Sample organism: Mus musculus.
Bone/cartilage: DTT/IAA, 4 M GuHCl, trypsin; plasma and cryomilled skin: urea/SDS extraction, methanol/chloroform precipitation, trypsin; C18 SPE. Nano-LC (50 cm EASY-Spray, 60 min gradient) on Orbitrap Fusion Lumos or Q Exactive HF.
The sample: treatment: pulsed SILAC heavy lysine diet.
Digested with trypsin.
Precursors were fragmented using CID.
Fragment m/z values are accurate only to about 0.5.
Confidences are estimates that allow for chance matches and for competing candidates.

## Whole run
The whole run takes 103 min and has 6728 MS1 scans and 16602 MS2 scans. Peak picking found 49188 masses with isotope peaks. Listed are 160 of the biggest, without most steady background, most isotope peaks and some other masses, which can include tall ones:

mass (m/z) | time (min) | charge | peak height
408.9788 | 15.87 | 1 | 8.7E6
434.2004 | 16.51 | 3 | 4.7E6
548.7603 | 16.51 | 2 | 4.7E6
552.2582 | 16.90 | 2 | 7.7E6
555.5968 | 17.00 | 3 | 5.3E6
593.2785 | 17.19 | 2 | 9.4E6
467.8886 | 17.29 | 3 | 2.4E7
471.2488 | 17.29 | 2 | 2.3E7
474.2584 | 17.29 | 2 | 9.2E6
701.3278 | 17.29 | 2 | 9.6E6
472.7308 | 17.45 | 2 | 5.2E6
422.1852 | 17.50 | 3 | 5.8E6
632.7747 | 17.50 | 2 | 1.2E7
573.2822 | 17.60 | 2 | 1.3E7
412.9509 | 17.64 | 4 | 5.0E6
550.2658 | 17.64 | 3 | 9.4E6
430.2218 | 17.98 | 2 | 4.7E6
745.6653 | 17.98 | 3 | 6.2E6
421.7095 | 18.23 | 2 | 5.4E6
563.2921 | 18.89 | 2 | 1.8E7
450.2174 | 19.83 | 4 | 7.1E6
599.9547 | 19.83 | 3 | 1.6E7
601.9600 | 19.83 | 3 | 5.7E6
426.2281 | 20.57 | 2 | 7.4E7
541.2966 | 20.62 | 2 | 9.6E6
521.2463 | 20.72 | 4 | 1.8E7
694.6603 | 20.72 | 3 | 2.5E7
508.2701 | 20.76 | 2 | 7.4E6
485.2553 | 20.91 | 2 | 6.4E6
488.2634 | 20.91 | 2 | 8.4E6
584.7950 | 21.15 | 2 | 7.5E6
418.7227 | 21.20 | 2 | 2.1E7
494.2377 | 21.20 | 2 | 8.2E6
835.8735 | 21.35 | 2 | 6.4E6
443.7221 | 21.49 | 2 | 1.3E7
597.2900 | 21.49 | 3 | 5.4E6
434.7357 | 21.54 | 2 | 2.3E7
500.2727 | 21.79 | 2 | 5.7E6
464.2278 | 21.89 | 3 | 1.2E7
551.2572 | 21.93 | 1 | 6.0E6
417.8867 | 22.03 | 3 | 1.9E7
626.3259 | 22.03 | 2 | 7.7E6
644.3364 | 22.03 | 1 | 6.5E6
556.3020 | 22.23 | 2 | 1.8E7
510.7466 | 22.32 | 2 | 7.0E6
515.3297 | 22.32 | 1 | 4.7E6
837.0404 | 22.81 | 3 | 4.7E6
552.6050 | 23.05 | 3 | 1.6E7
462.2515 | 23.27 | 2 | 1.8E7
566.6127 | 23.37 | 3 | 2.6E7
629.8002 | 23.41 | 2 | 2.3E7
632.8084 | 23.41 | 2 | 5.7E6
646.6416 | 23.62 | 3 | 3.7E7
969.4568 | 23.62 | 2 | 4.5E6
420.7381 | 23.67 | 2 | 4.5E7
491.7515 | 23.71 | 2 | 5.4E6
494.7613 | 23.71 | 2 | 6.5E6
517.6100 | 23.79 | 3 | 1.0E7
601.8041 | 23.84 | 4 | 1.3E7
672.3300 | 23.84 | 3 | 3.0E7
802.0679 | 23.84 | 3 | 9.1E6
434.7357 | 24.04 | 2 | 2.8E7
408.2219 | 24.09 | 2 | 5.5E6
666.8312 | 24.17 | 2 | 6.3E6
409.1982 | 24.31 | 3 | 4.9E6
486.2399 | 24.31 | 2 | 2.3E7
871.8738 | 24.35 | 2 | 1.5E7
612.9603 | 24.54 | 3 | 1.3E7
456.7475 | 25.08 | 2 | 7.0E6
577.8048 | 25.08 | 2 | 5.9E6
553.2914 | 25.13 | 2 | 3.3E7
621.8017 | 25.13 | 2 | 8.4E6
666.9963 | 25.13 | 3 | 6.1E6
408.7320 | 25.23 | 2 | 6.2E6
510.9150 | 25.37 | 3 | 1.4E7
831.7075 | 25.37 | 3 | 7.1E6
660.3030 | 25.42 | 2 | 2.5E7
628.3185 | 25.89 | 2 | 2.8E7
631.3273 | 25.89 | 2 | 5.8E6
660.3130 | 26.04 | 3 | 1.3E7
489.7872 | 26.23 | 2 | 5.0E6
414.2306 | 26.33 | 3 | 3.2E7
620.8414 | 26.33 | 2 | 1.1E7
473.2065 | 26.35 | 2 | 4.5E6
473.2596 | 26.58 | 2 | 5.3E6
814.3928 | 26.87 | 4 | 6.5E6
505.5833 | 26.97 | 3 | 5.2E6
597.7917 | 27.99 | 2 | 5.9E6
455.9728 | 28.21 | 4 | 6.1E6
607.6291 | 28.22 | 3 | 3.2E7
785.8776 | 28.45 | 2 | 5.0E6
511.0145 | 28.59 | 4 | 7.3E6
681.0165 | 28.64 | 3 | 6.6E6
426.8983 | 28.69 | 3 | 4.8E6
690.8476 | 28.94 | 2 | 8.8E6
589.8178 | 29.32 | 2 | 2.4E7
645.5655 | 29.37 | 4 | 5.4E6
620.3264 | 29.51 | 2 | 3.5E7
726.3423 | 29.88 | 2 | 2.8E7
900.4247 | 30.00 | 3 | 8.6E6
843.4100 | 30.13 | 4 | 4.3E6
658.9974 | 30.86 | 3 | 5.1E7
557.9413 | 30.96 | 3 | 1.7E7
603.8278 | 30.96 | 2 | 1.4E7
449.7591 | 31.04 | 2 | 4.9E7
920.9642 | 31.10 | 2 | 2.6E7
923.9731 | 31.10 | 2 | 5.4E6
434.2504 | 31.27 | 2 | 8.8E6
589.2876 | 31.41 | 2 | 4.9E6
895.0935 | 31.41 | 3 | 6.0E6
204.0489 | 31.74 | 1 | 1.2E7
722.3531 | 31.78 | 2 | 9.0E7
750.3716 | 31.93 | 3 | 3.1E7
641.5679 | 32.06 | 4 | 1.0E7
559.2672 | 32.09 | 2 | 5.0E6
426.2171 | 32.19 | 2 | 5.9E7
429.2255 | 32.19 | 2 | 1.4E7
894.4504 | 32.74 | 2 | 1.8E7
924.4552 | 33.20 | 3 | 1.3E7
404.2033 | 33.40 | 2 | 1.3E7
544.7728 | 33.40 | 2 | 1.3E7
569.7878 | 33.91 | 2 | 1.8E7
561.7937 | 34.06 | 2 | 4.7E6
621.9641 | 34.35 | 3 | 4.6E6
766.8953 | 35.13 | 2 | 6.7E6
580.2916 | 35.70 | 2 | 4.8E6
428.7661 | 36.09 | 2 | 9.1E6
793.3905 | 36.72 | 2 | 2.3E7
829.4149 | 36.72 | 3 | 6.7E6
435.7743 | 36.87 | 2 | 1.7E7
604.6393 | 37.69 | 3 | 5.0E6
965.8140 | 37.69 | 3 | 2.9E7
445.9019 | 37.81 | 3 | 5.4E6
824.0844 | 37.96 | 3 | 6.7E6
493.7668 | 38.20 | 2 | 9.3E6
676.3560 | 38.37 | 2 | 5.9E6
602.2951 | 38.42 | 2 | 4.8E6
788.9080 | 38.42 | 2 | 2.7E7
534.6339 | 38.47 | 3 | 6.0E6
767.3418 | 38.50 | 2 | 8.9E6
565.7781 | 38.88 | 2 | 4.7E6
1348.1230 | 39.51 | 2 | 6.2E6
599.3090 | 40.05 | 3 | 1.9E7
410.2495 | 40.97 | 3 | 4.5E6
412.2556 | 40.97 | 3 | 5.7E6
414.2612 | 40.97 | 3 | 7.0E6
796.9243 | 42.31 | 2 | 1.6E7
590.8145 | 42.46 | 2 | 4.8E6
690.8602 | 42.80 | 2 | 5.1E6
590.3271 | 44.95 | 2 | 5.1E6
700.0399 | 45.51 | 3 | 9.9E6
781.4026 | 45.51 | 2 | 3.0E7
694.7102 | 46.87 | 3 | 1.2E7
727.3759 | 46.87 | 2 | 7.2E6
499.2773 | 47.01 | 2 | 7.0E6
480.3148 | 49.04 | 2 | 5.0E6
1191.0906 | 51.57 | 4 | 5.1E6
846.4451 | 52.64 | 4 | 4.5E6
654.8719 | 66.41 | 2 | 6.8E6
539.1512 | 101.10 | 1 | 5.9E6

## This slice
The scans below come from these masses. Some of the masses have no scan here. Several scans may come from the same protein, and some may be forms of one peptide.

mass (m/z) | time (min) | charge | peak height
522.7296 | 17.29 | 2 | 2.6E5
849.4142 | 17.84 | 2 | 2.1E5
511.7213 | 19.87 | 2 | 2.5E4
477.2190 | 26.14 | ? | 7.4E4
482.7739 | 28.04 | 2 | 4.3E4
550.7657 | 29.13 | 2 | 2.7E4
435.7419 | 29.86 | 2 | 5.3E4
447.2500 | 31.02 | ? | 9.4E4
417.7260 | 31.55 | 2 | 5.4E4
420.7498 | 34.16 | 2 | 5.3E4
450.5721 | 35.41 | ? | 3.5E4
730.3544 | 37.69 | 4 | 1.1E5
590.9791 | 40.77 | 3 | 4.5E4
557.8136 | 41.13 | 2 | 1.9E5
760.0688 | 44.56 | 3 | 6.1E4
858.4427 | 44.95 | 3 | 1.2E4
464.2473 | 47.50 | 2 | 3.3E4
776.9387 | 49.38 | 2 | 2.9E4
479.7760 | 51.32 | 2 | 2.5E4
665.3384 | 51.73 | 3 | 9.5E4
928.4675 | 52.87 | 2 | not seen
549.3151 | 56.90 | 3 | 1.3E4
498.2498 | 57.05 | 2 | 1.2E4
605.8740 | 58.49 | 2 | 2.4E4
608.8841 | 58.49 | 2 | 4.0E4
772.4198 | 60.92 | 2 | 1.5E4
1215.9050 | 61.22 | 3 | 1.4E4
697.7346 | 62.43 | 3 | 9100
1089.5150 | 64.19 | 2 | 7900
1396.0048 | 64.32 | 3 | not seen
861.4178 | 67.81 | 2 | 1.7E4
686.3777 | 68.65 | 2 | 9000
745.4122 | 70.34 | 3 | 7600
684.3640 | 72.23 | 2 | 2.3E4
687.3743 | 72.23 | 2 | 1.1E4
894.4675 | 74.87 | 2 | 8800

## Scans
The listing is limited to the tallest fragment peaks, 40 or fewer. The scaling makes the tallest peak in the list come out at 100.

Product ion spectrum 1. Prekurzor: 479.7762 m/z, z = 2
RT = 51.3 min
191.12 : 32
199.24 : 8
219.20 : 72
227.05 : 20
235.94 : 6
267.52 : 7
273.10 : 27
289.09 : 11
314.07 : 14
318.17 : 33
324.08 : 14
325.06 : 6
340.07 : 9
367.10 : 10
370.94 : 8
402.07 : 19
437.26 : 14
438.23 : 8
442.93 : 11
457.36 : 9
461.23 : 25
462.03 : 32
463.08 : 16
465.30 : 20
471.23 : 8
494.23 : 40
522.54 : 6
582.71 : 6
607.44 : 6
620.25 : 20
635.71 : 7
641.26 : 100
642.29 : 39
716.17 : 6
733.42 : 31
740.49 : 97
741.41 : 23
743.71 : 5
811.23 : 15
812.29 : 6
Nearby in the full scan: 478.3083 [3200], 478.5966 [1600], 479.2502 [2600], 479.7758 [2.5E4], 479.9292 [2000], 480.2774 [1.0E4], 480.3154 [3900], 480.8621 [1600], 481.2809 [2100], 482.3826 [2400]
Proposed sequence: FAVFGLGNK(+6.02)
Confidence: confident
Next best: none
From: NADPH--cytochrome P450 reductase (Por, P37040)
Peaks accounted for: 324.08 -> y3, 437.26 -> y4, 494.23 -> y5, 641.26 -> y6, 740.49 -> y7, 370.94 -> y7^2, 811.23 -> y8, 318.17 -> b3, 465.30 -> b4, 191.12 -> a2, 607.44 -> a6, 219.20 -> b2 or y4^2, 642.29 -> y6 13C, 741.41 -> y7 13C, 812.29 -> y8 13C

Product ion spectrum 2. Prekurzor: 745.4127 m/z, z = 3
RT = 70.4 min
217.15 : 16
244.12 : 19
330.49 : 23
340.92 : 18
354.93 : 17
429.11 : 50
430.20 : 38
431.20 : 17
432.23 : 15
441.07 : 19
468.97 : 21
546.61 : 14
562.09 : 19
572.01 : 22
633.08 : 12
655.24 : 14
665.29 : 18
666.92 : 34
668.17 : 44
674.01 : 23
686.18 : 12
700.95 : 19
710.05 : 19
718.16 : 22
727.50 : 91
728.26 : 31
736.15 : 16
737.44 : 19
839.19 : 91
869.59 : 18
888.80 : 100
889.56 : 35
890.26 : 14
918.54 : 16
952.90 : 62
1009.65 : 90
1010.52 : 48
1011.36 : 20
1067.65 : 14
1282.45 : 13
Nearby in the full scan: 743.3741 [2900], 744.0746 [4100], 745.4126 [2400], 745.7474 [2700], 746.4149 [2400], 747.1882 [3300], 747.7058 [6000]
Proposed sequence: TDLEVQLETLSEELAYLK(+6.02)K(+6.02)
Confidence: fairly confident
Next best: none
From: Keratin, type I cytoskeletal 27 (Krt27, Q9Z320) (or a close relative)
Peaks accounted for: 718.16 -> y12^2, 839.19 -> y14^2, 888.80 -> y15^2, 952.90 -> y16^2, 1009.65 -> y17^2, 217.15 -> b2, 686.18 -> b6, 572.01 -> b10^2, 441.07 -> b4-H2O

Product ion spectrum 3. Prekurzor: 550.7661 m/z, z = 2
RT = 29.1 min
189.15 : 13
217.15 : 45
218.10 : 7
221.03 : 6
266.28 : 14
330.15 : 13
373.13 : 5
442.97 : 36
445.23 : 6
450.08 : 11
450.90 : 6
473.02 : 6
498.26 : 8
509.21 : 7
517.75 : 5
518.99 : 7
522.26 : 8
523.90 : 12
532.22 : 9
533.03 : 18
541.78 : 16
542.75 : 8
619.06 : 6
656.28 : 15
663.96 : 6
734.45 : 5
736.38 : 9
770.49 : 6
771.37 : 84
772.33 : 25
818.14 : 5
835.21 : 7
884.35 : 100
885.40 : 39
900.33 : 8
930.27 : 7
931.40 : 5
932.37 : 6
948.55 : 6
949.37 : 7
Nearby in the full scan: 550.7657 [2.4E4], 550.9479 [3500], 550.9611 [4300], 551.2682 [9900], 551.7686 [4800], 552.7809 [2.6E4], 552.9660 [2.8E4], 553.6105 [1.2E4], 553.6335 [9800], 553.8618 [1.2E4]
Proposed sequence: SEIDM(+15.99)NEIK(+6.02)
Confidence: confident
Next best: none
From: Annexin A1 (Anxa1, P10107)
Peaks accounted for: 266.28 -> y2, 509.21 -> y4, 656.28 -> y5, 771.37 -> y6, 884.35 -> y7, 442.97 -> y7^2, 217.15 -> b2, 330.15 -> b3, 445.23 -> b4, 835.21 -> b7, 948.55 -> b8, 818.14 -> b7-NH3, 930.27 -> b8-H2O, 189.15 -> a2, 541.78 -> precursor-H2O^2, 772.33 -> y6 13C, 885.40 -> y7 13C

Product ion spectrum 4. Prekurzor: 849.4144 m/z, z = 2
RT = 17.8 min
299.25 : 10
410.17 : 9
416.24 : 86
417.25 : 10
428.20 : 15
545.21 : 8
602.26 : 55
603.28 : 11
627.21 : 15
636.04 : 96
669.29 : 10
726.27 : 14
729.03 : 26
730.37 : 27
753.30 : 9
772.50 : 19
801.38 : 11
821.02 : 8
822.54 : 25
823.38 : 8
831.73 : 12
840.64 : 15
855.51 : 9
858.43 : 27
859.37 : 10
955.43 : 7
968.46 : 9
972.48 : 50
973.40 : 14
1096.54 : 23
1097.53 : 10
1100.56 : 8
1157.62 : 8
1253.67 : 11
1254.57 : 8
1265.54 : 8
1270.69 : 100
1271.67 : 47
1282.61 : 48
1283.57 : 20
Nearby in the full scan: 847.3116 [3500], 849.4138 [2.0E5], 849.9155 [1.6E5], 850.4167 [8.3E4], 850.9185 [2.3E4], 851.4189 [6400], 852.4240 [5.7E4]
Proposed sequence: not identified

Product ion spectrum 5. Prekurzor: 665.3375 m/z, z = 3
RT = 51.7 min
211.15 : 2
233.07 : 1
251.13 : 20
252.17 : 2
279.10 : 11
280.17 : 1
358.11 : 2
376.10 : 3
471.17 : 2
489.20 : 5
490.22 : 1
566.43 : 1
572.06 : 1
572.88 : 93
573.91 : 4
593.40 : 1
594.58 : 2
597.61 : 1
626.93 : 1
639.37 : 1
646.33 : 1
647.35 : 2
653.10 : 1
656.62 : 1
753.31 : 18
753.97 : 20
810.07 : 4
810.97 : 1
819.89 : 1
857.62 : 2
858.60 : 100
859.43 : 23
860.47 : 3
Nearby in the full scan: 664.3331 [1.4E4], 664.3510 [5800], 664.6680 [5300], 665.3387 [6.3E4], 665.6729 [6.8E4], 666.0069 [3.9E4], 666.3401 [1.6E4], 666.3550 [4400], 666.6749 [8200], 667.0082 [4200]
Proposed sequence: DYPLPDVAHVTM(+15.99)LSASQK(+6.02)
Confidence: fairly confident
Next best: none
From: Cytochrome c oxidase subunit 4 isoform 1, mitochondrial (Cox4i1, P19783)
Peaks accounted for: 753.31 -> y14^2, 810.07 -> y15^2, 858.60 -> y16^2, 572.88 -> y16^3, 279.10 -> b2, 376.10 -> b3, 489.20 -> b4, 857.62 -> b16^2, 251.13 -> a2, 490.22 -> b4 13C

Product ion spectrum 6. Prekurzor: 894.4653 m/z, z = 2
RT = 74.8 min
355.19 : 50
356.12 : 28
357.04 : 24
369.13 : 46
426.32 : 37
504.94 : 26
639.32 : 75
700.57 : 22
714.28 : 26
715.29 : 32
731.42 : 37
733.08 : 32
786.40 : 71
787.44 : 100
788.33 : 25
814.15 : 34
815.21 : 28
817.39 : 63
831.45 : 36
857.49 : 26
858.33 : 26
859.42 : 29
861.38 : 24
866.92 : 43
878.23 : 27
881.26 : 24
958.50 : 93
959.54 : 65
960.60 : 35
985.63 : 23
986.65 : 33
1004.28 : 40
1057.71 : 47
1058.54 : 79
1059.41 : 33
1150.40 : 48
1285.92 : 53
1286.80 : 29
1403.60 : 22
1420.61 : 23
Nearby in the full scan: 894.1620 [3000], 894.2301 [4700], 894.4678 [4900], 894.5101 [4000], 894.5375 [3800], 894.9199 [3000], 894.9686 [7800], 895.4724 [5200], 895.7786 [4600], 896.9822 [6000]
Proposed sequence: NFLENLVTAFNVGSEK(+6.02)
Confidence: fairly confident
Next best: none
From: Collagen alpha-1(XIV) chain (Col14a1, Q80X19)
Peaks accounted for: 369.13 -> y3, 426.32 -> y4, 639.32 -> y6, 786.40 -> y7, 857.49 -> y8, 958.50 -> y9, 1057.71 -> y10, 731.42 -> b6, 714.28 -> b6-NH3, 985.63 -> b9-NH3, 959.54 -> y9 13C

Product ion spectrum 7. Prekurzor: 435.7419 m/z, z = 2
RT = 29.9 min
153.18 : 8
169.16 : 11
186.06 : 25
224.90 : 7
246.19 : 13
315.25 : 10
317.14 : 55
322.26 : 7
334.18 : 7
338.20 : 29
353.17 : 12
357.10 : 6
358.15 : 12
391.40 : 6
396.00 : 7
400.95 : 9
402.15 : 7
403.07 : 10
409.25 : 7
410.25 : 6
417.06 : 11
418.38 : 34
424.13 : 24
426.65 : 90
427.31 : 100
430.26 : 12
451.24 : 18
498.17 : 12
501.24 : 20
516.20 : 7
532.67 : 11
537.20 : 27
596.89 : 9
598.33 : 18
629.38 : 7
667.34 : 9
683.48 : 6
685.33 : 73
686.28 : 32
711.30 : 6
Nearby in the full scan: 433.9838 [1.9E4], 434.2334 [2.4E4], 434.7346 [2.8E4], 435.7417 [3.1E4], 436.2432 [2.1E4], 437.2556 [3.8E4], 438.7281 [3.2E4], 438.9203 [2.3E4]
Proposed sequence: ANSFLGQK(+6.02)
Confidence: confident
Next best: none
From: Complement C4-B (C4b, P01029) (or a close relative)
Peaks accounted for: 153.18 -> y1, 338.20 -> y3, 451.24 -> y4, 598.33 -> y5, 685.33 -> y6, 186.06 -> b2, 667.34 -> y6-H2O, 334.18 -> y6-H2O^2, 169.16 -> b2-NH3, 403.07 -> b4-NH3, 516.20 -> b5-NH3, 426.65 -> precursor-H2O^2, 686.28 -> y6 13C

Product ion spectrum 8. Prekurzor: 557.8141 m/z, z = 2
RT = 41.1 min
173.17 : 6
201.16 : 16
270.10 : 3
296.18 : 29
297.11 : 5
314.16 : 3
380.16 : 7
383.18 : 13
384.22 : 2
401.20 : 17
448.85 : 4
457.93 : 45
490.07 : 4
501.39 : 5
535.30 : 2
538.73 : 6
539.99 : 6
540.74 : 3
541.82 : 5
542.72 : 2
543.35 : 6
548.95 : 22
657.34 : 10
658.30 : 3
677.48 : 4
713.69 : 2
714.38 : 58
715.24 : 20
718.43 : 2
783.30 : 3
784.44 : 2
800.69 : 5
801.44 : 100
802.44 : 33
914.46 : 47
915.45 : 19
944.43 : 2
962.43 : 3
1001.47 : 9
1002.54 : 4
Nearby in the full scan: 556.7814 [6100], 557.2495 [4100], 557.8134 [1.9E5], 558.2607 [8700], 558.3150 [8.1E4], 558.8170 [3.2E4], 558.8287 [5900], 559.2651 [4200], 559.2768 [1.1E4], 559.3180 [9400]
Proposed sequence: LSISGNYNLK(+6.02)
Confidence: confident
Next best: none
From: Alpha-1-antitrypsin 1-4 (Serpina1d, Q00897)
Peaks accounted for: 380.16 -> y3, 543.35 -> y4, 657.34 -> y5, 714.38 -> y6, 801.44 -> y7, 914.46 -> y8, 457.93 -> y8^2, 1001.47 -> y9, 501.39 -> y9^2, 201.16 -> b2, 314.16 -> b3, 401.20 -> b4, 962.43 -> b9, 783.30 -> y7-H2O, 296.18 -> b3-H2O, 383.18 -> b4-H2O, 718.43 -> b7-NH3, 944.43 -> b9-H2O, 173.17 -> a2, 548.95 -> precursor-H2O^2, 658.30 -> y5 13C, 715.24 -> y6 13C, 802.44 -> y7 13C, 915.45 -> y8 13C, 1002.54 -> y9 13C

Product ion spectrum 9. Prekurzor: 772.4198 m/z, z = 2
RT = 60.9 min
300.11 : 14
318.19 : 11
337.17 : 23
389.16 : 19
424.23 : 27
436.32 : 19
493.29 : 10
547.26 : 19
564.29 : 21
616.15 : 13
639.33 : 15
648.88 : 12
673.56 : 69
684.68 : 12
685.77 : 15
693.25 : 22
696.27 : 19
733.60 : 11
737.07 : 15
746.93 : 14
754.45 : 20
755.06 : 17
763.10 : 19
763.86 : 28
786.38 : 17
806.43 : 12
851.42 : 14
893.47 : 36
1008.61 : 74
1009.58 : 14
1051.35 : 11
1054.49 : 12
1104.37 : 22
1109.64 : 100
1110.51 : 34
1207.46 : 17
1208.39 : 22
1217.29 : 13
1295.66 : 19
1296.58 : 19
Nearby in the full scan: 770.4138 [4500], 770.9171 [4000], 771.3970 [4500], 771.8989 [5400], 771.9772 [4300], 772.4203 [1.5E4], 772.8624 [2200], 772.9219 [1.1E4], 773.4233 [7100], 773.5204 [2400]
Proposed sequence: FTSVTDSLEQVLAK(+6.02)
Confidence: confident
Next best: none
From: Nebulin (Neb, A0A571BF58)
Peaks accounted for: 337.17 -> y3, 436.32 -> y4, 564.29 -> y5, 693.25 -> y6, 806.43 -> y7, 893.47 -> y8, 1008.61 -> y9, 1109.64 -> y10, 1208.39 -> y11, 1295.66 -> y12, 851.42 -> b8, 1207.46 -> b11, 547.26 -> y5-NH3, 318.19 -> b3-H2O, 1009.58 -> y9 13C, 1110.51 -> y10 13C, 1296.58 -> y12 13C

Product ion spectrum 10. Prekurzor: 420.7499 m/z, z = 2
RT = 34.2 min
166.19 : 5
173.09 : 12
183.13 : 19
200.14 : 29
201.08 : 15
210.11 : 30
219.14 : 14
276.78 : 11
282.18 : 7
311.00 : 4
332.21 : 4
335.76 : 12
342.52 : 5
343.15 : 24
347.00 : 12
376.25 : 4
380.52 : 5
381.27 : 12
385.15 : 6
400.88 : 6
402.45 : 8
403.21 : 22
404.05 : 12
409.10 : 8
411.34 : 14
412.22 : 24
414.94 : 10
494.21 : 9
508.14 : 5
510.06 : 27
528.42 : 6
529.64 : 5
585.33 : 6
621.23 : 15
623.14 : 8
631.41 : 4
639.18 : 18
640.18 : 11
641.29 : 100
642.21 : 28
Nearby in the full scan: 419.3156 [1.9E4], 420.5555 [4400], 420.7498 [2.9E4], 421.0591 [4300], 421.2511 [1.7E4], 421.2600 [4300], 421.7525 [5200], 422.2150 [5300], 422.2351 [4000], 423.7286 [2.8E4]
Proposed sequence: AQFLVEK(+6.02)
Confidence: confident
Next best: none
From: Prohibitin-2 (Phb2, O35129)
Peaks accounted for: 282.18 -> y2, 381.27 -> y3, 494.21 -> y4, 641.29 -> y5, 385.15 -> y6^2, 200.14 -> b2, 347.00 -> b3, 183.13 -> b2-NH3, 642.21 -> y5 13C

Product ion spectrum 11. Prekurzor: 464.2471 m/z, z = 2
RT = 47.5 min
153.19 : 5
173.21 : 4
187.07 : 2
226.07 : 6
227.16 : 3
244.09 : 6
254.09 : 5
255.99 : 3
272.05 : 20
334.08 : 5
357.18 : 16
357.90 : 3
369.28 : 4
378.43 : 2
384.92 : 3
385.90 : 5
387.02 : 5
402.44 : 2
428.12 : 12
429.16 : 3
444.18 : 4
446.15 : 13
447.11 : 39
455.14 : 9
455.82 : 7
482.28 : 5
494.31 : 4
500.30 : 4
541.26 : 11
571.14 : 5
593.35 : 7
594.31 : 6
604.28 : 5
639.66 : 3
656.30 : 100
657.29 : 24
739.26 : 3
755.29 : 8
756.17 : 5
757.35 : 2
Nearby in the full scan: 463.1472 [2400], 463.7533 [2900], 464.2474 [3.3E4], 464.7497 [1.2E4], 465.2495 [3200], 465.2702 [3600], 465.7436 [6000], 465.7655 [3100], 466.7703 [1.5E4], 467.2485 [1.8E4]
Proposed sequence: DGVDLAGFK(+6.02)
Confidence: confident
Next best: none
From: Collagen alpha-1(XIV) chain (Col14a1, Q80X19)
Peaks accounted for: 153.19 -> y1, 357.18 -> y3, 428.12 -> y4, 541.26 -> y5, 656.30 -> y6, 755.29 -> y7, 272.05 -> b3, 387.02 -> b4, 500.30 -> b5, 571.14 -> b6, 254.09 -> b3-H2O, 482.28 -> b5-H2O, 244.09 -> a3, 455.14 -> precursor-H2O^2, 429.16 -> y4 13C, 657.29 -> y6 13C, 756.17 -> y7 13C

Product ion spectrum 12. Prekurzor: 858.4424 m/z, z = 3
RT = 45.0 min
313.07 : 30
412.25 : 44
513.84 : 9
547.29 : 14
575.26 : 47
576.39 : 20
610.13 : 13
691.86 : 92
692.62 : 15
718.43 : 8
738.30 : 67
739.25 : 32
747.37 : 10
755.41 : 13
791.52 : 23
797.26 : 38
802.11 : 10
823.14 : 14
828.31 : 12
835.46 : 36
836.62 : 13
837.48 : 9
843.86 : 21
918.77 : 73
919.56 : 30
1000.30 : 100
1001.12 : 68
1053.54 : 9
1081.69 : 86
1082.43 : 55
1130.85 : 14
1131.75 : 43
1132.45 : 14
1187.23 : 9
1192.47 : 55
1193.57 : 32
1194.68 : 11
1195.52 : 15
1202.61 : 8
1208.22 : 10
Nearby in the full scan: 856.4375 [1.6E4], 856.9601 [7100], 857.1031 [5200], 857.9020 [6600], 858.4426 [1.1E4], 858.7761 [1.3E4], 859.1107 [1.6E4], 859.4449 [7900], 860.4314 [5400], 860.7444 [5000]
Proposed sequence: AIQVYYNPDQPPK(+6.02)PGMIDSATQK(+6.02)
Confidence: fairly confident
Next best: none
From: Fibrinogen gamma chain (Fgg, Q8VCM7)
Peaks accounted for: 1053.54 -> y10, 691.86 -> y13^2, 755.41 -> y14^2, 918.77 -> y17^2, 1000.30 -> y18^2, 1081.69 -> y19^2, 1130.85 -> y20^2, 1195.52 -> y21^2, 797.26 -> y21^3, 313.07 -> b3, 412.25 -> b4, 575.26 -> b5, 738.30 -> b6, 1192.47 -> b10, 547.29 -> a5, 576.39 -> b5 13C, 739.25 -> b6 13C, 1193.57 -> b10 13C

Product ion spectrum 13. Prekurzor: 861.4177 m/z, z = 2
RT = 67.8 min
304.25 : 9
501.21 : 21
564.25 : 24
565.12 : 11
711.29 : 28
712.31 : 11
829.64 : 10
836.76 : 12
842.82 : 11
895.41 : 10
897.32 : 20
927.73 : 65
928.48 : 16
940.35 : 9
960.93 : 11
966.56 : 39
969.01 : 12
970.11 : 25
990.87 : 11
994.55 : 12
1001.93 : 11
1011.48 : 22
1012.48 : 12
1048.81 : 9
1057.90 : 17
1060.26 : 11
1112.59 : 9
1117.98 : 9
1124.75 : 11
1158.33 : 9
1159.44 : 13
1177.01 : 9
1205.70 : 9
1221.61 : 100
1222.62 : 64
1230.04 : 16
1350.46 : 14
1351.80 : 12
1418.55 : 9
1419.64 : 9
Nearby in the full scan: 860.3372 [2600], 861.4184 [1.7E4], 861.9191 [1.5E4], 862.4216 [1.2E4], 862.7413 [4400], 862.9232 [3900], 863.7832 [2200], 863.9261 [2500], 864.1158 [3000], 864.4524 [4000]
Proposed sequence: GADQEPLNWFFIER
Confidence: confident
Next best: none
From: Desmocollin-3 (Dsc3, P55850)
Peaks accounted for: 304.25 -> y2, 564.25 -> y4, 897.32 -> y6, 1124.75 -> y8, 1221.61 -> y9, 1350.46 -> y10, 501.21 -> b5, 1158.33 -> b10, 1418.55 -> b12, 711.29 -> y5 or b7, 994.55 -> y7-NH3 or b9-NH3, 1011.48 -> y7 or b9, 565.12 -> y4 13C, 1222.62 -> y9 13C, 1419.64 -> b12 13C

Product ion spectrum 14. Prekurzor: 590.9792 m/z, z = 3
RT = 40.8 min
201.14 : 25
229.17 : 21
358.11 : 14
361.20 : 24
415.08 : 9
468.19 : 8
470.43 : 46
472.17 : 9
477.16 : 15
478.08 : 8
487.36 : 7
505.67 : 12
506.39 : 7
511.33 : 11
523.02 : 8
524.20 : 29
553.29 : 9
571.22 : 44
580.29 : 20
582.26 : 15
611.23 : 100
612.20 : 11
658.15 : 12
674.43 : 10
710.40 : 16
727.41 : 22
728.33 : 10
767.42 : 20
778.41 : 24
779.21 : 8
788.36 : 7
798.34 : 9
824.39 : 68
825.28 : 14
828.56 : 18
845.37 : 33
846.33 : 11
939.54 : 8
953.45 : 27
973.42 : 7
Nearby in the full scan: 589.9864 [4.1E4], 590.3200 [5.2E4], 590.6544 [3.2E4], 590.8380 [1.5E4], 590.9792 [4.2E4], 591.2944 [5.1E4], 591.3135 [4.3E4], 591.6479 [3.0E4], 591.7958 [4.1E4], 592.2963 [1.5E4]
Proposed sequence: K(+6.02)FNALFAQGNYSEAAK(+6.02)
Confidence: fairly confident
Next best: none
From: Clathrin heavy chain 1 (Cltc, Q68FD5)
Peaks accounted for: 511.33 -> y5, 788.36 -> y7, 845.37 -> y8, 973.42 -> y9, 487.36 -> y9^2, 523.02 -> y10^2, 580.29 -> b5, 727.41 -> b6, 798.34 -> b7, 710.40 -> b6-NH3, 674.43 -> y6 or b12^2, 728.33 -> b6 13C, 846.33 -> y8 13C

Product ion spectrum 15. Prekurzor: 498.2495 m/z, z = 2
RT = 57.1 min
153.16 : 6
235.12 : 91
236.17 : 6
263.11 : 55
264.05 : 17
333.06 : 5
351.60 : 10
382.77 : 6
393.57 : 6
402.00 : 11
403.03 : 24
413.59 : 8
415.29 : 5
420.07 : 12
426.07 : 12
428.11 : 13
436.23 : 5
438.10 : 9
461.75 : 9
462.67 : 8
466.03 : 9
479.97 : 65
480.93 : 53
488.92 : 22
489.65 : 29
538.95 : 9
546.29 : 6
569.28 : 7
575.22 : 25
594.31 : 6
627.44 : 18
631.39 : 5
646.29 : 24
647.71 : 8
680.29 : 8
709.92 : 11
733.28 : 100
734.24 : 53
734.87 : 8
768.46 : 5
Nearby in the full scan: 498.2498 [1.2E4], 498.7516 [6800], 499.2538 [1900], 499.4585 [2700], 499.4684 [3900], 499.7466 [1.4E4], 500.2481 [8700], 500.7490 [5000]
Proposed sequence: DFSAFFQK(+6.02)
Confidence: confident
Next best: none
From: Mitochondrial proton/calcium exchanger protein (Letm1, Q9Z2I0)
Peaks accounted for: 153.16 -> y1, 428.11 -> y3, 575.22 -> y4, 646.29 -> y5, 733.28 -> y6, 333.06 -> b3-NH3, 403.03 -> b4-H2O, 235.12 -> a2, 263.11 -> y2-H2O or b2, 734.24 -> y6 13C

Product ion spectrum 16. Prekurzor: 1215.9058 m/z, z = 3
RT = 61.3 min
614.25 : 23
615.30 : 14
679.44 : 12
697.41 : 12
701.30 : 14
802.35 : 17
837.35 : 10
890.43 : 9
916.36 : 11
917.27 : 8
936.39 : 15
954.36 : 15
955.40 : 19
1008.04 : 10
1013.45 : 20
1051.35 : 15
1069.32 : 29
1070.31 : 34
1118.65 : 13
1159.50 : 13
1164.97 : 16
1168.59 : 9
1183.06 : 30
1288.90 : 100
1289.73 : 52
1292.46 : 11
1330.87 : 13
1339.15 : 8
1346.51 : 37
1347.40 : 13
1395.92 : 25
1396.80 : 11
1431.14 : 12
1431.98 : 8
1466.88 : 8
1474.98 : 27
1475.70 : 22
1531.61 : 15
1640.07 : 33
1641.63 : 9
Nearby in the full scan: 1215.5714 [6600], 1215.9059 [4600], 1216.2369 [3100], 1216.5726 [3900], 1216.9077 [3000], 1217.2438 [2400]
Proposed sequence: M(+15.99)GYTDISAVDPDEPIHGPPFQFNLAN(+0.98)TSPEVNR
Confidence: tentative
Next best: M(+15.99)GYTDISAVDPDEPIHGPPFQFN(+0.98)LANTSPEVNR (doubtful)
From: Desmocollin-3 (Dsc3, P55850), if the peptide is right
Fragments explained for the leading candidate: 614.25 -> y5, 701.30 -> y6, 802.35 -> y7, 916.36 -> y16^2, 1013.45 -> y18^2, 1070.31 -> y19^2, 1118.65 -> y20^2, 1183.06 -> y21^2, 1288.90 -> y23^2, 1346.51 -> y24^2, 1474.98 -> y27^2, 1531.61 -> y28^2, 1640.07 -> y30^2, 954.36 -> b9, 1069.32 -> b10, 837.35 -> b8-H2O, 1051.35 -> b10-H2O

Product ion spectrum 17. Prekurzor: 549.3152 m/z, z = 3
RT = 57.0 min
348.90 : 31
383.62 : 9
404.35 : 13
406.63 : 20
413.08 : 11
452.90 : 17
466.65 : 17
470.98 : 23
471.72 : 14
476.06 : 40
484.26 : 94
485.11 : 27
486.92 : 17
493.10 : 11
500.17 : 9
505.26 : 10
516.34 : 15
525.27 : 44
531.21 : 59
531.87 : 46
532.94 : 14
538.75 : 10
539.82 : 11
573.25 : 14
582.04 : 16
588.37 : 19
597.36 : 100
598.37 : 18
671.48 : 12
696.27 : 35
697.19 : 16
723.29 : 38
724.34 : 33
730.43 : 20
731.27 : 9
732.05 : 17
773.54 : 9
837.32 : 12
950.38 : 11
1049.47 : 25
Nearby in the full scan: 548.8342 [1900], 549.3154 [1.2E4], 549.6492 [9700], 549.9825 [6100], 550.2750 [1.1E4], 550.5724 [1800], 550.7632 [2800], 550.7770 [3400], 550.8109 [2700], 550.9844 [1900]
Proposed sequence: ALTGHLEEVVLAM(+15.99)LK(+6.02)
Confidence: leaning
Next best: none
From: Annexin A1 (Anxa1, P10107), if the peptide is right
Peaks accounted for: 413.08 -> y3, 484.26 -> y4, 597.36 -> y5, 696.27 -> y6, 348.90 -> y6^2, 950.38 -> b9, 476.06 -> b9^2, 1049.47 -> b10, 525.27 -> b10^2, 582.04 -> b11^2, 466.65 -> b9-H2O^2, 516.34 -> b10-H2O^2, 485.11 -> y4 13C, 598.37 -> y5 13C, 697.19 -> y6 13C

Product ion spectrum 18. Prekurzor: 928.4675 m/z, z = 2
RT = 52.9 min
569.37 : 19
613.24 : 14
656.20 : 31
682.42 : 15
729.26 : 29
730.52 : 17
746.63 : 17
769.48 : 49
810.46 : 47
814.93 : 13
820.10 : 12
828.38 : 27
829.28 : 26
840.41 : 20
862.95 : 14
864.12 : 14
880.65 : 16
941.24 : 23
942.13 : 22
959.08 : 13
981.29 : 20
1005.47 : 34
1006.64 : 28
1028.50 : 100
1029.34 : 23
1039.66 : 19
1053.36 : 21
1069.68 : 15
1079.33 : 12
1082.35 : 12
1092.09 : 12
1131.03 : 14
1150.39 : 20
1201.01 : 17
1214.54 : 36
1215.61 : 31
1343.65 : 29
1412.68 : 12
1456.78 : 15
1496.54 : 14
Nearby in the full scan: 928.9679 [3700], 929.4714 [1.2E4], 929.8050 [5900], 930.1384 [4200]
Proposed sequence: AQAELESVSTALSEAESK(+6.02)
Confidence: confident
Next best: none
From: Myosin-14 (Myh14, Q6URW6)
Peaks accounted for: 569.37 -> y5, 656.20 -> y6, 769.48 -> y7, 840.41 -> y8, 941.24 -> y9, 1028.50 -> y10, 1214.54 -> y12, 1343.65 -> y13, 1456.78 -> y14, 729.26 -> b7, 828.38 -> b8, 810.46 -> b8-H2O, 1029.34 -> y10 13C, 1215.61 -> y12 13C

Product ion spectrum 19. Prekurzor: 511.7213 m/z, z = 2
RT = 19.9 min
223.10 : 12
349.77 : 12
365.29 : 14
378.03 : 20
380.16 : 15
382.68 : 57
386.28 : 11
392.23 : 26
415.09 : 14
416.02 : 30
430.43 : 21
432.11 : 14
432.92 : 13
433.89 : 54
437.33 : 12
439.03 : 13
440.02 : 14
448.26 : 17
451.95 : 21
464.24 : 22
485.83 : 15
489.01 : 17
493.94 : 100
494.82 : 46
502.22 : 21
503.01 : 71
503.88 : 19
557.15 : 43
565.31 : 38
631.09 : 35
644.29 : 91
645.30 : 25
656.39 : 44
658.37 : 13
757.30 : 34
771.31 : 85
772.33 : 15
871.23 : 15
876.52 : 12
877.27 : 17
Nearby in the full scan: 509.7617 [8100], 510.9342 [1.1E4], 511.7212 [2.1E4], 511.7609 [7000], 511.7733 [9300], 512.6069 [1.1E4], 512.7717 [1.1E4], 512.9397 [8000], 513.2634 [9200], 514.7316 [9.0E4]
Proposed sequence: YSQHDMNK
Confidence: confident
Next best: none
From: Annexin A1 (Anxa1, P10107)
Peaks accounted for: 392.23 -> y3, 644.29 -> y5, 430.43 -> y7^2, 631.09 -> b5, 876.52 -> b7, 223.10 -> a2, 503.01 -> precursor-H2O^2, 645.30 -> y5 13C

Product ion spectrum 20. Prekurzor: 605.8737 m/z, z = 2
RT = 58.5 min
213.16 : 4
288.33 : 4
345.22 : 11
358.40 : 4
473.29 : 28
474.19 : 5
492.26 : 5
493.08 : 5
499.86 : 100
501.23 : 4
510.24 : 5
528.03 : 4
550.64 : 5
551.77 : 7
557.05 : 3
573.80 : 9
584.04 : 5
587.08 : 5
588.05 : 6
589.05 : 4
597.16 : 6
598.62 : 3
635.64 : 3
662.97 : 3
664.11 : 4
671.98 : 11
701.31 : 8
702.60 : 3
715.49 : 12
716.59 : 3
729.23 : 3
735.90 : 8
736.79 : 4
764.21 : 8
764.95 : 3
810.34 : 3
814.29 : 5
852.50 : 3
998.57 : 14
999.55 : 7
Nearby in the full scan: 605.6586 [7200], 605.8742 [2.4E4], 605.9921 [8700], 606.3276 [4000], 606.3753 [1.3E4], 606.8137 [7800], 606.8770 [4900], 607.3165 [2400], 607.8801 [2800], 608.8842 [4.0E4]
Proposed sequence: VLPSIVNEVLK
Confidence: fairly confident
Next best: none
From: Prohibitin-2 (Phb2, O35129)
Peaks accounted for: 701.31 -> y6, 814.29 -> y7, 998.57 -> y9, 499.86 -> y9^2, 213.16 -> b2, 510.24 -> b5, 852.50 -> b8, 492.26 -> b5-H2O, 999.55 -> y9 13C

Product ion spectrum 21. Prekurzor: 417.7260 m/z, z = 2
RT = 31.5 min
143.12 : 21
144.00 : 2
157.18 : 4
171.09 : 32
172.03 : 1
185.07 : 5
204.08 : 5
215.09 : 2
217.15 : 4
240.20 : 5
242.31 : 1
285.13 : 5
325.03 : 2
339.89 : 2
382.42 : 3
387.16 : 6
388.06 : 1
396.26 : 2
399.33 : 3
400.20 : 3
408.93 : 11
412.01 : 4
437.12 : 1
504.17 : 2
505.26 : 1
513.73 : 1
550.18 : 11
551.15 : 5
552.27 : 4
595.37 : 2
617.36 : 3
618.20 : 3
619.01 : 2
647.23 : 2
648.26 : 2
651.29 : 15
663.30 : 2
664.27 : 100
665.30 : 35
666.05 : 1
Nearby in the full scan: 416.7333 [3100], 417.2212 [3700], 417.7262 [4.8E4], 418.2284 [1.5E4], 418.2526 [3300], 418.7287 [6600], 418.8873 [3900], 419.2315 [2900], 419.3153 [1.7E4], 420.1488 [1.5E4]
Proposed sequence: AVNYFSK(+6.02)
Confidence: confident
Next best: none
From: Clathrin heavy chain 1 (Cltc, Q68FD5)
Peaks accounted for: 240.20 -> y2, 387.16 -> y3, 550.18 -> y4, 664.27 -> y5, 171.09 -> b2, 285.13 -> b3, 595.37 -> b5, 647.23 -> y5-NH3, 143.12 -> a2, 408.93 -> precursor-H2O^2, 388.06 -> y3 13C, 551.15 -> y4 13C, 665.30 -> y5 13C

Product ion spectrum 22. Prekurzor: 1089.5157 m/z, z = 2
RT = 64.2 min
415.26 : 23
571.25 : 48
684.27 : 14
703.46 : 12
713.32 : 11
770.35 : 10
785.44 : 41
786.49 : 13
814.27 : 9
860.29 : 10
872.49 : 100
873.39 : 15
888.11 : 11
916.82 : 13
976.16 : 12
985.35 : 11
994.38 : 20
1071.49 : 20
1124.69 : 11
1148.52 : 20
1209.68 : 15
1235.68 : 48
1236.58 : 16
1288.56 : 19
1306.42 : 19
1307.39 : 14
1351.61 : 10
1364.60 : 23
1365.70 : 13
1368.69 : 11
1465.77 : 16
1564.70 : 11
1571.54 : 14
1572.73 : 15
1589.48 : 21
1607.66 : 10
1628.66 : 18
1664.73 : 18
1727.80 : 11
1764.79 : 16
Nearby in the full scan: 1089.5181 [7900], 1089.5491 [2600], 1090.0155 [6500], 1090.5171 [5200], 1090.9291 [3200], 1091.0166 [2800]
Proposed sequence: FADDTYTESYISTIGVDFK(+6.02)
Confidence: confident
Next best: none
From: Ras-related protein Rab-1A (Rab1a, P62821) (or a close relative)
Peaks accounted for: 415.26 -> y3, 571.25 -> y5, 684.27 -> y6, 785.44 -> y7, 872.49 -> y8, 985.35 -> y9, 1148.52 -> y10, 1235.68 -> y11, 1364.60 -> y12, 1465.77 -> y13, 1628.66 -> y14, 713.32 -> b6, 814.27 -> b7, 1306.42 -> b11, 1607.66 -> b14, 1664.73 -> b15, 1288.56 -> b11-H2O, 786.49 -> y7 13C, 873.39 -> y8 13C, 1236.58 -> y11 13C, 1307.39 -> b11 13C, 1365.70 -> y12 13C

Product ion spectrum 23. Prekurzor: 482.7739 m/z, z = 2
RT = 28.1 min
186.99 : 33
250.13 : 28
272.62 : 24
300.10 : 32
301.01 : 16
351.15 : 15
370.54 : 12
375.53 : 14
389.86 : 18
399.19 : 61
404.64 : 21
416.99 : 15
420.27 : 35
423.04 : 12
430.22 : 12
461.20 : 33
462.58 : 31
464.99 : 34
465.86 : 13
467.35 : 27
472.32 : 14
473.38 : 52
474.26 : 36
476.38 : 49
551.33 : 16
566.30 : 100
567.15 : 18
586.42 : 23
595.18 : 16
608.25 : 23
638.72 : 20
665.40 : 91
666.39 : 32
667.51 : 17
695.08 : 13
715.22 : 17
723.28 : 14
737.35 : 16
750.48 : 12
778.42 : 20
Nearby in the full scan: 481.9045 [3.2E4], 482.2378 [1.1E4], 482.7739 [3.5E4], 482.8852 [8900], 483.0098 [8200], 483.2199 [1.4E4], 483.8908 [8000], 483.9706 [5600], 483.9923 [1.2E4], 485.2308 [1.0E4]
Proposed sequence: DALVSQPTK(+6.02)
Confidence: confident
Next best: none
From: Collagen alpha-1(XIV) chain (Col14a1, Q80X19)
Peaks accounted for: 351.15 -> y3, 566.30 -> y5, 665.40 -> y6, 778.42 -> y7, 389.86 -> y7^2, 186.99 -> b2, 300.10 -> b3, 399.19 -> b4, 567.15 -> y5 13C, 666.39 -> y6 13C

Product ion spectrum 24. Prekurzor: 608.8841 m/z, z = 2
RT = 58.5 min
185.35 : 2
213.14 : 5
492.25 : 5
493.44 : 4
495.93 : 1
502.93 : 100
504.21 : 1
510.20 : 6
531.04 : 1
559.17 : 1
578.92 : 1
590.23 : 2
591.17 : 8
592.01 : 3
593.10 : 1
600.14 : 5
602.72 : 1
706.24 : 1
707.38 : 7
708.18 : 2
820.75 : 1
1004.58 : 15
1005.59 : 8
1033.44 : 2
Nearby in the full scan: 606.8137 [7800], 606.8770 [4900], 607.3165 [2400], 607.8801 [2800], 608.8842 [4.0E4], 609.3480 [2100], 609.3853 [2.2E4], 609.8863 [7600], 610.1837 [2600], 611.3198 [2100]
Relative to scan 20, this peptide measures about 6.02 Da heavier. Shared peaks include scan 20's b2 and b5. Moved by the same mass, divided by the ion's charge: scan 20's y6 to 707.38, y9 to 1004.58, y9^2 to 502.93.
Proposed sequence: VLPSIVNEVLK(+6.02)
Confidence: fairly confident
Next best: none
From: Prohibitin-2 (Phb2, O35129)
Peaks accounted for: 707.38 -> y6, 1004.58 -> y9, 502.93 -> y9^2, 213.14 -> b2, 510.20 -> b5, 492.25 -> b5-H2O, 1005.59 -> y9 13C

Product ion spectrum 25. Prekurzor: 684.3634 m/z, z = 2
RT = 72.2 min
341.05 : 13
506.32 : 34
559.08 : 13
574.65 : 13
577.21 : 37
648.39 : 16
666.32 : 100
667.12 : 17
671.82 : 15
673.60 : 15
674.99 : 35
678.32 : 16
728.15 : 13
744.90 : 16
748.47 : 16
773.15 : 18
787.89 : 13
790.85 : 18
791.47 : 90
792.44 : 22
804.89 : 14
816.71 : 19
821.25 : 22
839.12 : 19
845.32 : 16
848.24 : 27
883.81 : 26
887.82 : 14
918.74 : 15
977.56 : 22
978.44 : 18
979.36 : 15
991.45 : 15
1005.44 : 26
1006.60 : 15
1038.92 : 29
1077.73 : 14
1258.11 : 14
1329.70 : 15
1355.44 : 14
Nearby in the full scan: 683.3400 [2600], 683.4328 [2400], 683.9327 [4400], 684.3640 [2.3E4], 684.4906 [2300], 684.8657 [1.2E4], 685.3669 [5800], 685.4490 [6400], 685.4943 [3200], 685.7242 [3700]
Proposed sequence: DSSTWLTAFVLK
Confidence: fairly confident
Next best: none
From: Complement C4-B (C4b, P01029) (or a close relative)
Peaks accounted for: 506.32 -> y4, 678.32 -> y6, 791.47 -> y7, 977.56 -> y8, 577.21 -> b5, 991.45 -> b9-H2O, 674.99 -> precursor-H2O^2, 792.44 -> y7 13C

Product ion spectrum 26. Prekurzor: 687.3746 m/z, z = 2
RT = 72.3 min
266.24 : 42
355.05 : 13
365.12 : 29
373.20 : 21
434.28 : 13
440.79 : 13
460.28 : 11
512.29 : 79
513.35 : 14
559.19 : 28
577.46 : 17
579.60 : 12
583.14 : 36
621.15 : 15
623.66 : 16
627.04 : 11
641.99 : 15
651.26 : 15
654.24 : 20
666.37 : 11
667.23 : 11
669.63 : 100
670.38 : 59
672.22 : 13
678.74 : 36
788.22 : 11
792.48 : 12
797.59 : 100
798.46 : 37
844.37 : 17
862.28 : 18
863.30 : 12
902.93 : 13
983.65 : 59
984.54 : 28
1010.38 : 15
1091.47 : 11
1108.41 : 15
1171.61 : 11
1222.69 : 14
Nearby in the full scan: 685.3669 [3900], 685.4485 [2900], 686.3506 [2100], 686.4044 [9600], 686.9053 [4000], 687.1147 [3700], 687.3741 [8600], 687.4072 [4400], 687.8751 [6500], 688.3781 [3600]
Compared with scan 25, this peptide measures about 6.02 Da heavier. Moved by the same mass: that scan's y4 to 512.29, y7 to 797.59, y8 to 983.65.
Proposed sequence: DSSTWLTAFVLK(+6.02)
Confidence: confident
Next best: none
From: Complement C4-B (C4b, P01029) (or a close relative)
Peaks accounted for: 266.24 -> y2, 365.12 -> y3, 512.29 -> y4, 583.14 -> y5, 797.59 -> y7, 983.65 -> y8, 1171.61 -> y10, 862.28 -> b8, 1108.41 -> b10, 666.37 -> y6-H2O, 373.20 -> b4-H2O, 559.19 -> b5-H2O, 672.22 -> b6-H2O, 844.37 -> b8-H2O, 577.46 -> y10-H2O^2 or b5, 678.74 -> precursor-H2O^2, 513.35 -> y4 13C, 798.46 -> y7 13C, 863.30 -> b8 13C, 984.54 -> y8 13C

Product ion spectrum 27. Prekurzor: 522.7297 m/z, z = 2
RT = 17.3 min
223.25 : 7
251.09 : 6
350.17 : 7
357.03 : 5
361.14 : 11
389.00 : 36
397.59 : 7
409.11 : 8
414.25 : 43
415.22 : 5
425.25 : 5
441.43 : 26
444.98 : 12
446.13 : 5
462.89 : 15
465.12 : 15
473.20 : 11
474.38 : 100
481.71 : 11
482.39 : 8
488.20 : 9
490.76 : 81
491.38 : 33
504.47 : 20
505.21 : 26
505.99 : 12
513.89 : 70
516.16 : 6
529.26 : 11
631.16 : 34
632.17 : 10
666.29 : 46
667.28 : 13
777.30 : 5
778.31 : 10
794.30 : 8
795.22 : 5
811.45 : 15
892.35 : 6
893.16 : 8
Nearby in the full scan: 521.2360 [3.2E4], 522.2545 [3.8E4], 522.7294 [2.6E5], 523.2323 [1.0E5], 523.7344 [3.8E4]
Relative to scan 19, this peptide measures about 22.02 Da heavier. Recurring here: scan 19's b5. Shifted by that mass, divided by the ion's charge: that scan's y3 to 414.25, y5 to 666.29, y7^2 to 441.43.
Proposed sequence: YSQHDM(+15.99)NK(+6.02)
Confidence: confident
Next best: none
From: Annexin A1 (Anxa1, P10107)
Peaks accounted for: 414.25 -> y3, 529.26 -> y4, 666.29 -> y5, 794.30 -> y6, 397.59 -> y6^2, 441.43 -> y7^2, 251.09 -> b2, 516.16 -> b4, 631.16 -> b5, 778.31 -> b6, 892.35 -> b7, 777.30 -> y6-NH3, 361.14 -> b3-H2O, 223.25 -> a2, 513.89 -> precursor-H2O^2, 415.22 -> y3 13C, 632.17 -> b5 13C, 667.28 -> y5 13C, 795.22 -> y6 13C

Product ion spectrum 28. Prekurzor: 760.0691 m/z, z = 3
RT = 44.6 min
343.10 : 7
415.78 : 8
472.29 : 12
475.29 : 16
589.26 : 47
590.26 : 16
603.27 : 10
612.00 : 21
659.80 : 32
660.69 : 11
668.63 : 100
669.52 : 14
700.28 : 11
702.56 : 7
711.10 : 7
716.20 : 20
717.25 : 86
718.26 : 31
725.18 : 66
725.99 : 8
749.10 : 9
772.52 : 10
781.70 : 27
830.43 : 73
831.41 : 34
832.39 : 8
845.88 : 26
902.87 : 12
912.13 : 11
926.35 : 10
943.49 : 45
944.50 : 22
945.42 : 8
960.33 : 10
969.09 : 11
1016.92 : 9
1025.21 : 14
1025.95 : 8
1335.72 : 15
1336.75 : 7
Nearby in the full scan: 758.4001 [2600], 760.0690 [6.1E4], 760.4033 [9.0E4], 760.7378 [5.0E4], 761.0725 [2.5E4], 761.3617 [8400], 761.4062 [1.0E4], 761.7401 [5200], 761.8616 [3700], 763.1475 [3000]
Proposed sequence: TQIISATAHNANIILQNDNAR
Confidence: confident
Next best: none
From: Keratin, type I cytoskeletal 27 (Krt27, Q9Z320) (or a close relative)
Peaks accounted for: 475.29 -> y4, 589.26 -> y5, 717.25 -> y6, 830.43 -> y7, 415.78 -> y7^2, 943.49 -> y8, 472.29 -> y8^2, 912.13 -> y17^2, 1025.21 -> y19^2, 612.00 -> b12^2, 1335.72 -> b13, 668.63 -> b13^2, 725.18 -> b14^2, 781.70 -> b15^2, 845.88 -> b16^2, 960.33 -> b18^2, 1016.92 -> b19^2, 700.28 -> y6-NH3, 772.52 -> b15-H2O^2, 603.27 -> b12-NH3^2 or b12-H2O^2, 659.80 -> b13-NH3^2 or b13-H2O^2, 902.87 -> b17^2 or y17-H2O^2, 590.26 -> y5 13C, 718.26 -> y6 13C, 831.41 -> y7 13C, 944.50 -> y8 13C, 1336.75 -> b13 13C

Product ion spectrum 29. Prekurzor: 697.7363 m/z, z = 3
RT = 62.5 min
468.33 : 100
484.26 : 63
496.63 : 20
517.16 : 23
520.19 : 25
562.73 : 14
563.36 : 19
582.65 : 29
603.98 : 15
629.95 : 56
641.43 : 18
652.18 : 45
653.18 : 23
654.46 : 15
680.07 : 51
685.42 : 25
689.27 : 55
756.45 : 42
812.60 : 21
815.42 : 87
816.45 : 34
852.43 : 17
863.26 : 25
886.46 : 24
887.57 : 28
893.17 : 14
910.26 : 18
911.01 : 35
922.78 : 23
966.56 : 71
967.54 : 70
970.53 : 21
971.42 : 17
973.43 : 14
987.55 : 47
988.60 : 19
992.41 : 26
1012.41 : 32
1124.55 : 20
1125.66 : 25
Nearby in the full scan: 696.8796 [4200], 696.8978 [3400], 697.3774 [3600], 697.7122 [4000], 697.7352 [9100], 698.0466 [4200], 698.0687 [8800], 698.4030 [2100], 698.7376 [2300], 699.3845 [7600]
Proposed sequence: ASAGLLGAHAAAITAYALTLTK(+6.02)
Confidence: fairly confident
Next best: none
From: Complement C4-B (C4b, P01029) (or a close relative)
Peaks accounted for: 468.33 -> y4, 652.18 -> y6, 815.42 -> y7, 886.46 -> y8, 987.55 -> y9, 484.26 -> y14^3, 641.43 -> b8, 496.63 -> b12^2, 812.60 -> b18^2, 863.26 -> b19^2, 563.36 -> y5-H2O, 973.43 -> b12-H2O, 629.95 -> b15-H2O^2, 970.53 -> y9-NH3 or b21^2, 653.18 -> y6 13C, 816.45 -> y7 13C, 988.60 -> y9 13C

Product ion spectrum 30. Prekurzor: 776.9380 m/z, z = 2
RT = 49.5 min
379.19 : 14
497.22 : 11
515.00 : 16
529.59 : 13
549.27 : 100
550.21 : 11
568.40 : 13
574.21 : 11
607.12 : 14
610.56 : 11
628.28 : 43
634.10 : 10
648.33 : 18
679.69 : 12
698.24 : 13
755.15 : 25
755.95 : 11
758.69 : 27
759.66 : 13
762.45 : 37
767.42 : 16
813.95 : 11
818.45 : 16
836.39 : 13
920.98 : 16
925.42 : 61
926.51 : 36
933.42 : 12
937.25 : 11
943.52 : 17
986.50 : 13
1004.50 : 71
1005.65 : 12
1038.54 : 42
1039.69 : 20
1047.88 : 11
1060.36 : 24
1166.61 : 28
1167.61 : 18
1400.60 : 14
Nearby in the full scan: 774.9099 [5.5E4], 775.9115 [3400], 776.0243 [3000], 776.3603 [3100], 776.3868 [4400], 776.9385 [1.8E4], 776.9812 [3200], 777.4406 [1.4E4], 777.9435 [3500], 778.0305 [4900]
Proposed sequence: TADVQIYNVPVTVK(+6.02)
Confidence: confident
Next best: none
From: Desmocollin-3 (Dsc3, P55850)
Peaks accounted for: 549.27 -> y5, 648.33 -> y6, 762.45 -> y7, 925.42 -> y8, 1038.54 -> y9, 1166.61 -> y10, 628.28 -> b6, 1004.50 -> b9, 1400.60 -> b13, 497.22 -> b5-H2O, 986.50 -> b9-H2O, 550.21 -> y5 13C, 926.51 -> y8 13C, 1005.65 -> b9 13C, 1039.69 -> y9 13C, 1167.61 -> y10 13C

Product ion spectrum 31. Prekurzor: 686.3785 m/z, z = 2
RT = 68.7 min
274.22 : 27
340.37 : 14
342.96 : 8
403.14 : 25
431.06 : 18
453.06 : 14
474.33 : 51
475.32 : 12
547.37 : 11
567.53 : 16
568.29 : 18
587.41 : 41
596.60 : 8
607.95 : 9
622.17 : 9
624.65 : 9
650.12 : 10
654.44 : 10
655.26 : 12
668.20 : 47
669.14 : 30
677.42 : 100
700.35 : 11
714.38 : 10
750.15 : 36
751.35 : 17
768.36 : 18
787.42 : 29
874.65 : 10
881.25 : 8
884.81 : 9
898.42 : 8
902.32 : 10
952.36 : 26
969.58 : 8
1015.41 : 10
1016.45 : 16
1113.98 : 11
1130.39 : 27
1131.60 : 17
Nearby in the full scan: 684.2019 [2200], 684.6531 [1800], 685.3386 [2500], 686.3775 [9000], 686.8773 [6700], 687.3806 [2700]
Proposed sequence: QLDLDSILAEVR
Confidence: confident
Next best: none
From: Keratin, type II cytoskeletal 72 (Krt72, Q6IME9) (or a close relative)
Peaks accounted for: 274.22 -> y2, 403.14 -> y3, 474.33 -> y4, 587.41 -> y5, 700.35 -> y6, 787.42 -> y7, 902.32 -> y8, 1015.41 -> y9, 1130.39 -> y10, 898.42 -> b8, 969.58 -> b9, 453.06 -> b4-NH3, 568.29 -> b5-NH3, 655.26 -> b6-NH3, 768.36 -> b7-NH3, 881.25 -> b8-NH3, 952.36 -> b9-NH3, 677.42 -> precursor-H2O^2, 475.32 -> y4 13C

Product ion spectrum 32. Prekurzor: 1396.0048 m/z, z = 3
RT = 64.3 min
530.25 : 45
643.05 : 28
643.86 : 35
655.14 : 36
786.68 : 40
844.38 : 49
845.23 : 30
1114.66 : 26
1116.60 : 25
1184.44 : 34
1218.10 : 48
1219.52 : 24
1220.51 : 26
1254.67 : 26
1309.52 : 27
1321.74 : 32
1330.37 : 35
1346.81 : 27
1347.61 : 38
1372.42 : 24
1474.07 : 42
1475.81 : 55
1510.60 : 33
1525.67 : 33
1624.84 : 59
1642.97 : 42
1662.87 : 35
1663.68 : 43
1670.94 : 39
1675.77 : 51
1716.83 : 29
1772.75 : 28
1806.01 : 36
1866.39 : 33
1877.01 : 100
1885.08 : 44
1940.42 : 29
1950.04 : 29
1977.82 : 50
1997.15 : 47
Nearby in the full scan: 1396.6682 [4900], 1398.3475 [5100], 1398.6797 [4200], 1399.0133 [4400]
Proposed sequence: EVEEWYTTQTEELNKQVVSSSEQLQSC(+57.02)Q(+0.98)AEIIELR isolated at M+1
Confidence: tentative
Next best: EVEEWYTTQTEELN(+0.98)KQVVSSSEQLQSC(+57.02)QAEIIELR isolated at M+1 (doubtful); EVEEWYTTQTEELNKQVVSSSEQLQSC(+57.02)QAEIIELR isolated at M+2 (doubtful); EVEEWYTTQTEELNKQ(+0.98)VVSSSEQLQSC(+57.02)QAEIIELR isolated at M+1 (doubtful)
From: Keratin, type I cuticular Ha3-I (Krt33a, Q8K0Y2) (or a close relative), if the peptide is right
Fragments explained for the leading candidate: 530.25 -> y4, 1219.52 -> y10, 1347.61 -> y11, 1510.60 -> y26^2, 1624.84 -> y28^2, 1675.77 -> y29^2, 1525.67 -> b12, 1885.08 -> b32^2, 1114.66 -> y9-H2O, 1346.81 -> y34-H2O^3, 1662.87 -> b28-H2O^2, 1940.42 -> b33-H2O^2, 1997.15 -> b34-H2O^2

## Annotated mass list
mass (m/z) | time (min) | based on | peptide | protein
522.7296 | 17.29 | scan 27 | YSQHDM(+15.99)NK(+6.02) | Anxa1
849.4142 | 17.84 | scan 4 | unassigned | -
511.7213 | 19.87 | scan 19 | YSQHDMNK | Anxa1
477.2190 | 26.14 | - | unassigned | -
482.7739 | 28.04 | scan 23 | DALVSQPTK(+6.02) | Col14a1
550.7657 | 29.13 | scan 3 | SEIDM(+15.99)NEIK(+6.02) | Anxa1
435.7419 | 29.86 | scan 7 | ANSFLGQK(+6.02) | C4b (or a close relative)
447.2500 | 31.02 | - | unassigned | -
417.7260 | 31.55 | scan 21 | AVNYFSK(+6.02) | Cltc
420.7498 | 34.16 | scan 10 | AQFLVEK(+6.02) | Phb2
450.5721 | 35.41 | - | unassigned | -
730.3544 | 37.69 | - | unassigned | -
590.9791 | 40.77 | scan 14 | K(+6.02)FNALFAQGNYSEAAK(+6.02) | Cltc
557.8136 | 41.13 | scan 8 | LSISGNYNLK(+6.02) | Serpina1d
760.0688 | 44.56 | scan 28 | TQIISATAHNANIILQNDNAR | Krt27 (or a close relative)
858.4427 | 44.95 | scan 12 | AIQVYYNPDQPPK(+6.02)PGMIDSATQK(+6.02) | Fgg
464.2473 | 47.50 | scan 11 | DGVDLAGFK(+6.02) | Col14a1
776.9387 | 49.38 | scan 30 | TADVQIYNVPVTVK(+6.02) | Dsc3
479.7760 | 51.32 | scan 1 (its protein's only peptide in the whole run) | FAVFGLGNK(+6.02) | Por (rests on one peptide)
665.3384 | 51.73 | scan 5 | DYPLPDVAHVTM(+15.99)LSASQK(+6.02) | Cox4i1
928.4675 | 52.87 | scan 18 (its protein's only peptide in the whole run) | AQAELESVSTALSEAESK(+6.02) | Myh14 (rests on one peptide)
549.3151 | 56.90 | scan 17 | ALTGHLEEVVLAM(+15.99)LK(+6.02) (uncertain) | Anxa1, if the peptide is right
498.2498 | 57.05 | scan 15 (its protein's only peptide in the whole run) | DFSAFFQK(+6.02) | Letm1 (rests on one peptide)
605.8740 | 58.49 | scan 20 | VLPSIVNEVLK | Phb2
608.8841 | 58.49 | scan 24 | VLPSIVNEVLK(+6.02) | Phb2
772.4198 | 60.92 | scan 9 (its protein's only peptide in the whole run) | FTSVTDSLEQVLAK(+6.02) | Neb (rests on one peptide)
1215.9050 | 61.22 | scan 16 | M(+15.99)GYTDISAVDPDEPIHGPPFQFNLAN(+0.98)TSPEVNR (uncertain) | Dsc3, if the peptide is right
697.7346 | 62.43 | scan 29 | ASAGLLGAHAAAITAYALTLTK(+6.02) | C4b (or a close relative)
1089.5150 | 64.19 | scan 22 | FADDTYTESYISTIGVDFK(+6.02) | Rab1a (or a close relative)
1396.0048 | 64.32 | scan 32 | EVEEWYTTQTEELNKQVVSSSEQLQSC(+57.02)Q(+0.98)AEIIELR isolated at M+1 (only a guess) | Krt33a (or a close relative), if the peptide is right
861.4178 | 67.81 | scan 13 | GADQEPLNWFFIER | Dsc3
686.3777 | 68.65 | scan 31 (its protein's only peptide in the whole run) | QLDLDSILAEVR | Krt72 (or a close relative) (rests on one peptide)
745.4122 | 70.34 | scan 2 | TDLEVQLETLSEELAYLK(+6.02)K(+6.02) | Krt27 (or a close relative)
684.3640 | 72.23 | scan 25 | DSSTWLTAFVLK | C4b (or a close relative)
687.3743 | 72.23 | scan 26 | DSSTWLTAFVLK(+6.02) | C4b (or a close relative)
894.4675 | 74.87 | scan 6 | NFLENLVTAFNVGSEK(+6.02) | Col14a1

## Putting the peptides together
- Scans 2 and 28: 2 peptides of Keratin, type I cytoskeletal 27 (Krt27, Q9Z320). These scans cover residues 137-157 and 196-214 of its 448 residues.
- Scans 3, 19 and 27: 2 peptides of Annexin A1 (Anxa1, P10107). These scans cover residues 243-250 and 304-312 of its 346 residues. Scan 17 may belong here too.
- Scans 6, 11 and 23: 3 peptides of Collagen alpha-1(XIV) chain (Col14a1, Q80X19). These scans cover residues 180-195, 1224-1232 and 1268-1276 of its 1797 residues.
- Scans 7, 25, 26 and 29: 3 peptides of Complement C4-B (C4b, P01029). These scans cover residues 1069-1080 and 1171-1200 of its 1738 residues. Each could also come from a close relative.
- Scans 10, 20 and 24: 2 peptides of Prohibitin-2 (Phb2, O35129). These scans cover residues 132-142 and 210-216 of its 299 residues.
- Scans 13 and 30: 2 peptides of Desmocollin-3 (Dsc3, P55850). These scans cover residues 177-190 and 641-654 of its 896 residues. Scan 16 may belong here too.
- Scans 14 and 21: 2 peptides of Clathrin heavy chain 1 (Cltc, Q68FD5). These scans cover residues 367-382 and 1435-1441 of its 1675 residues.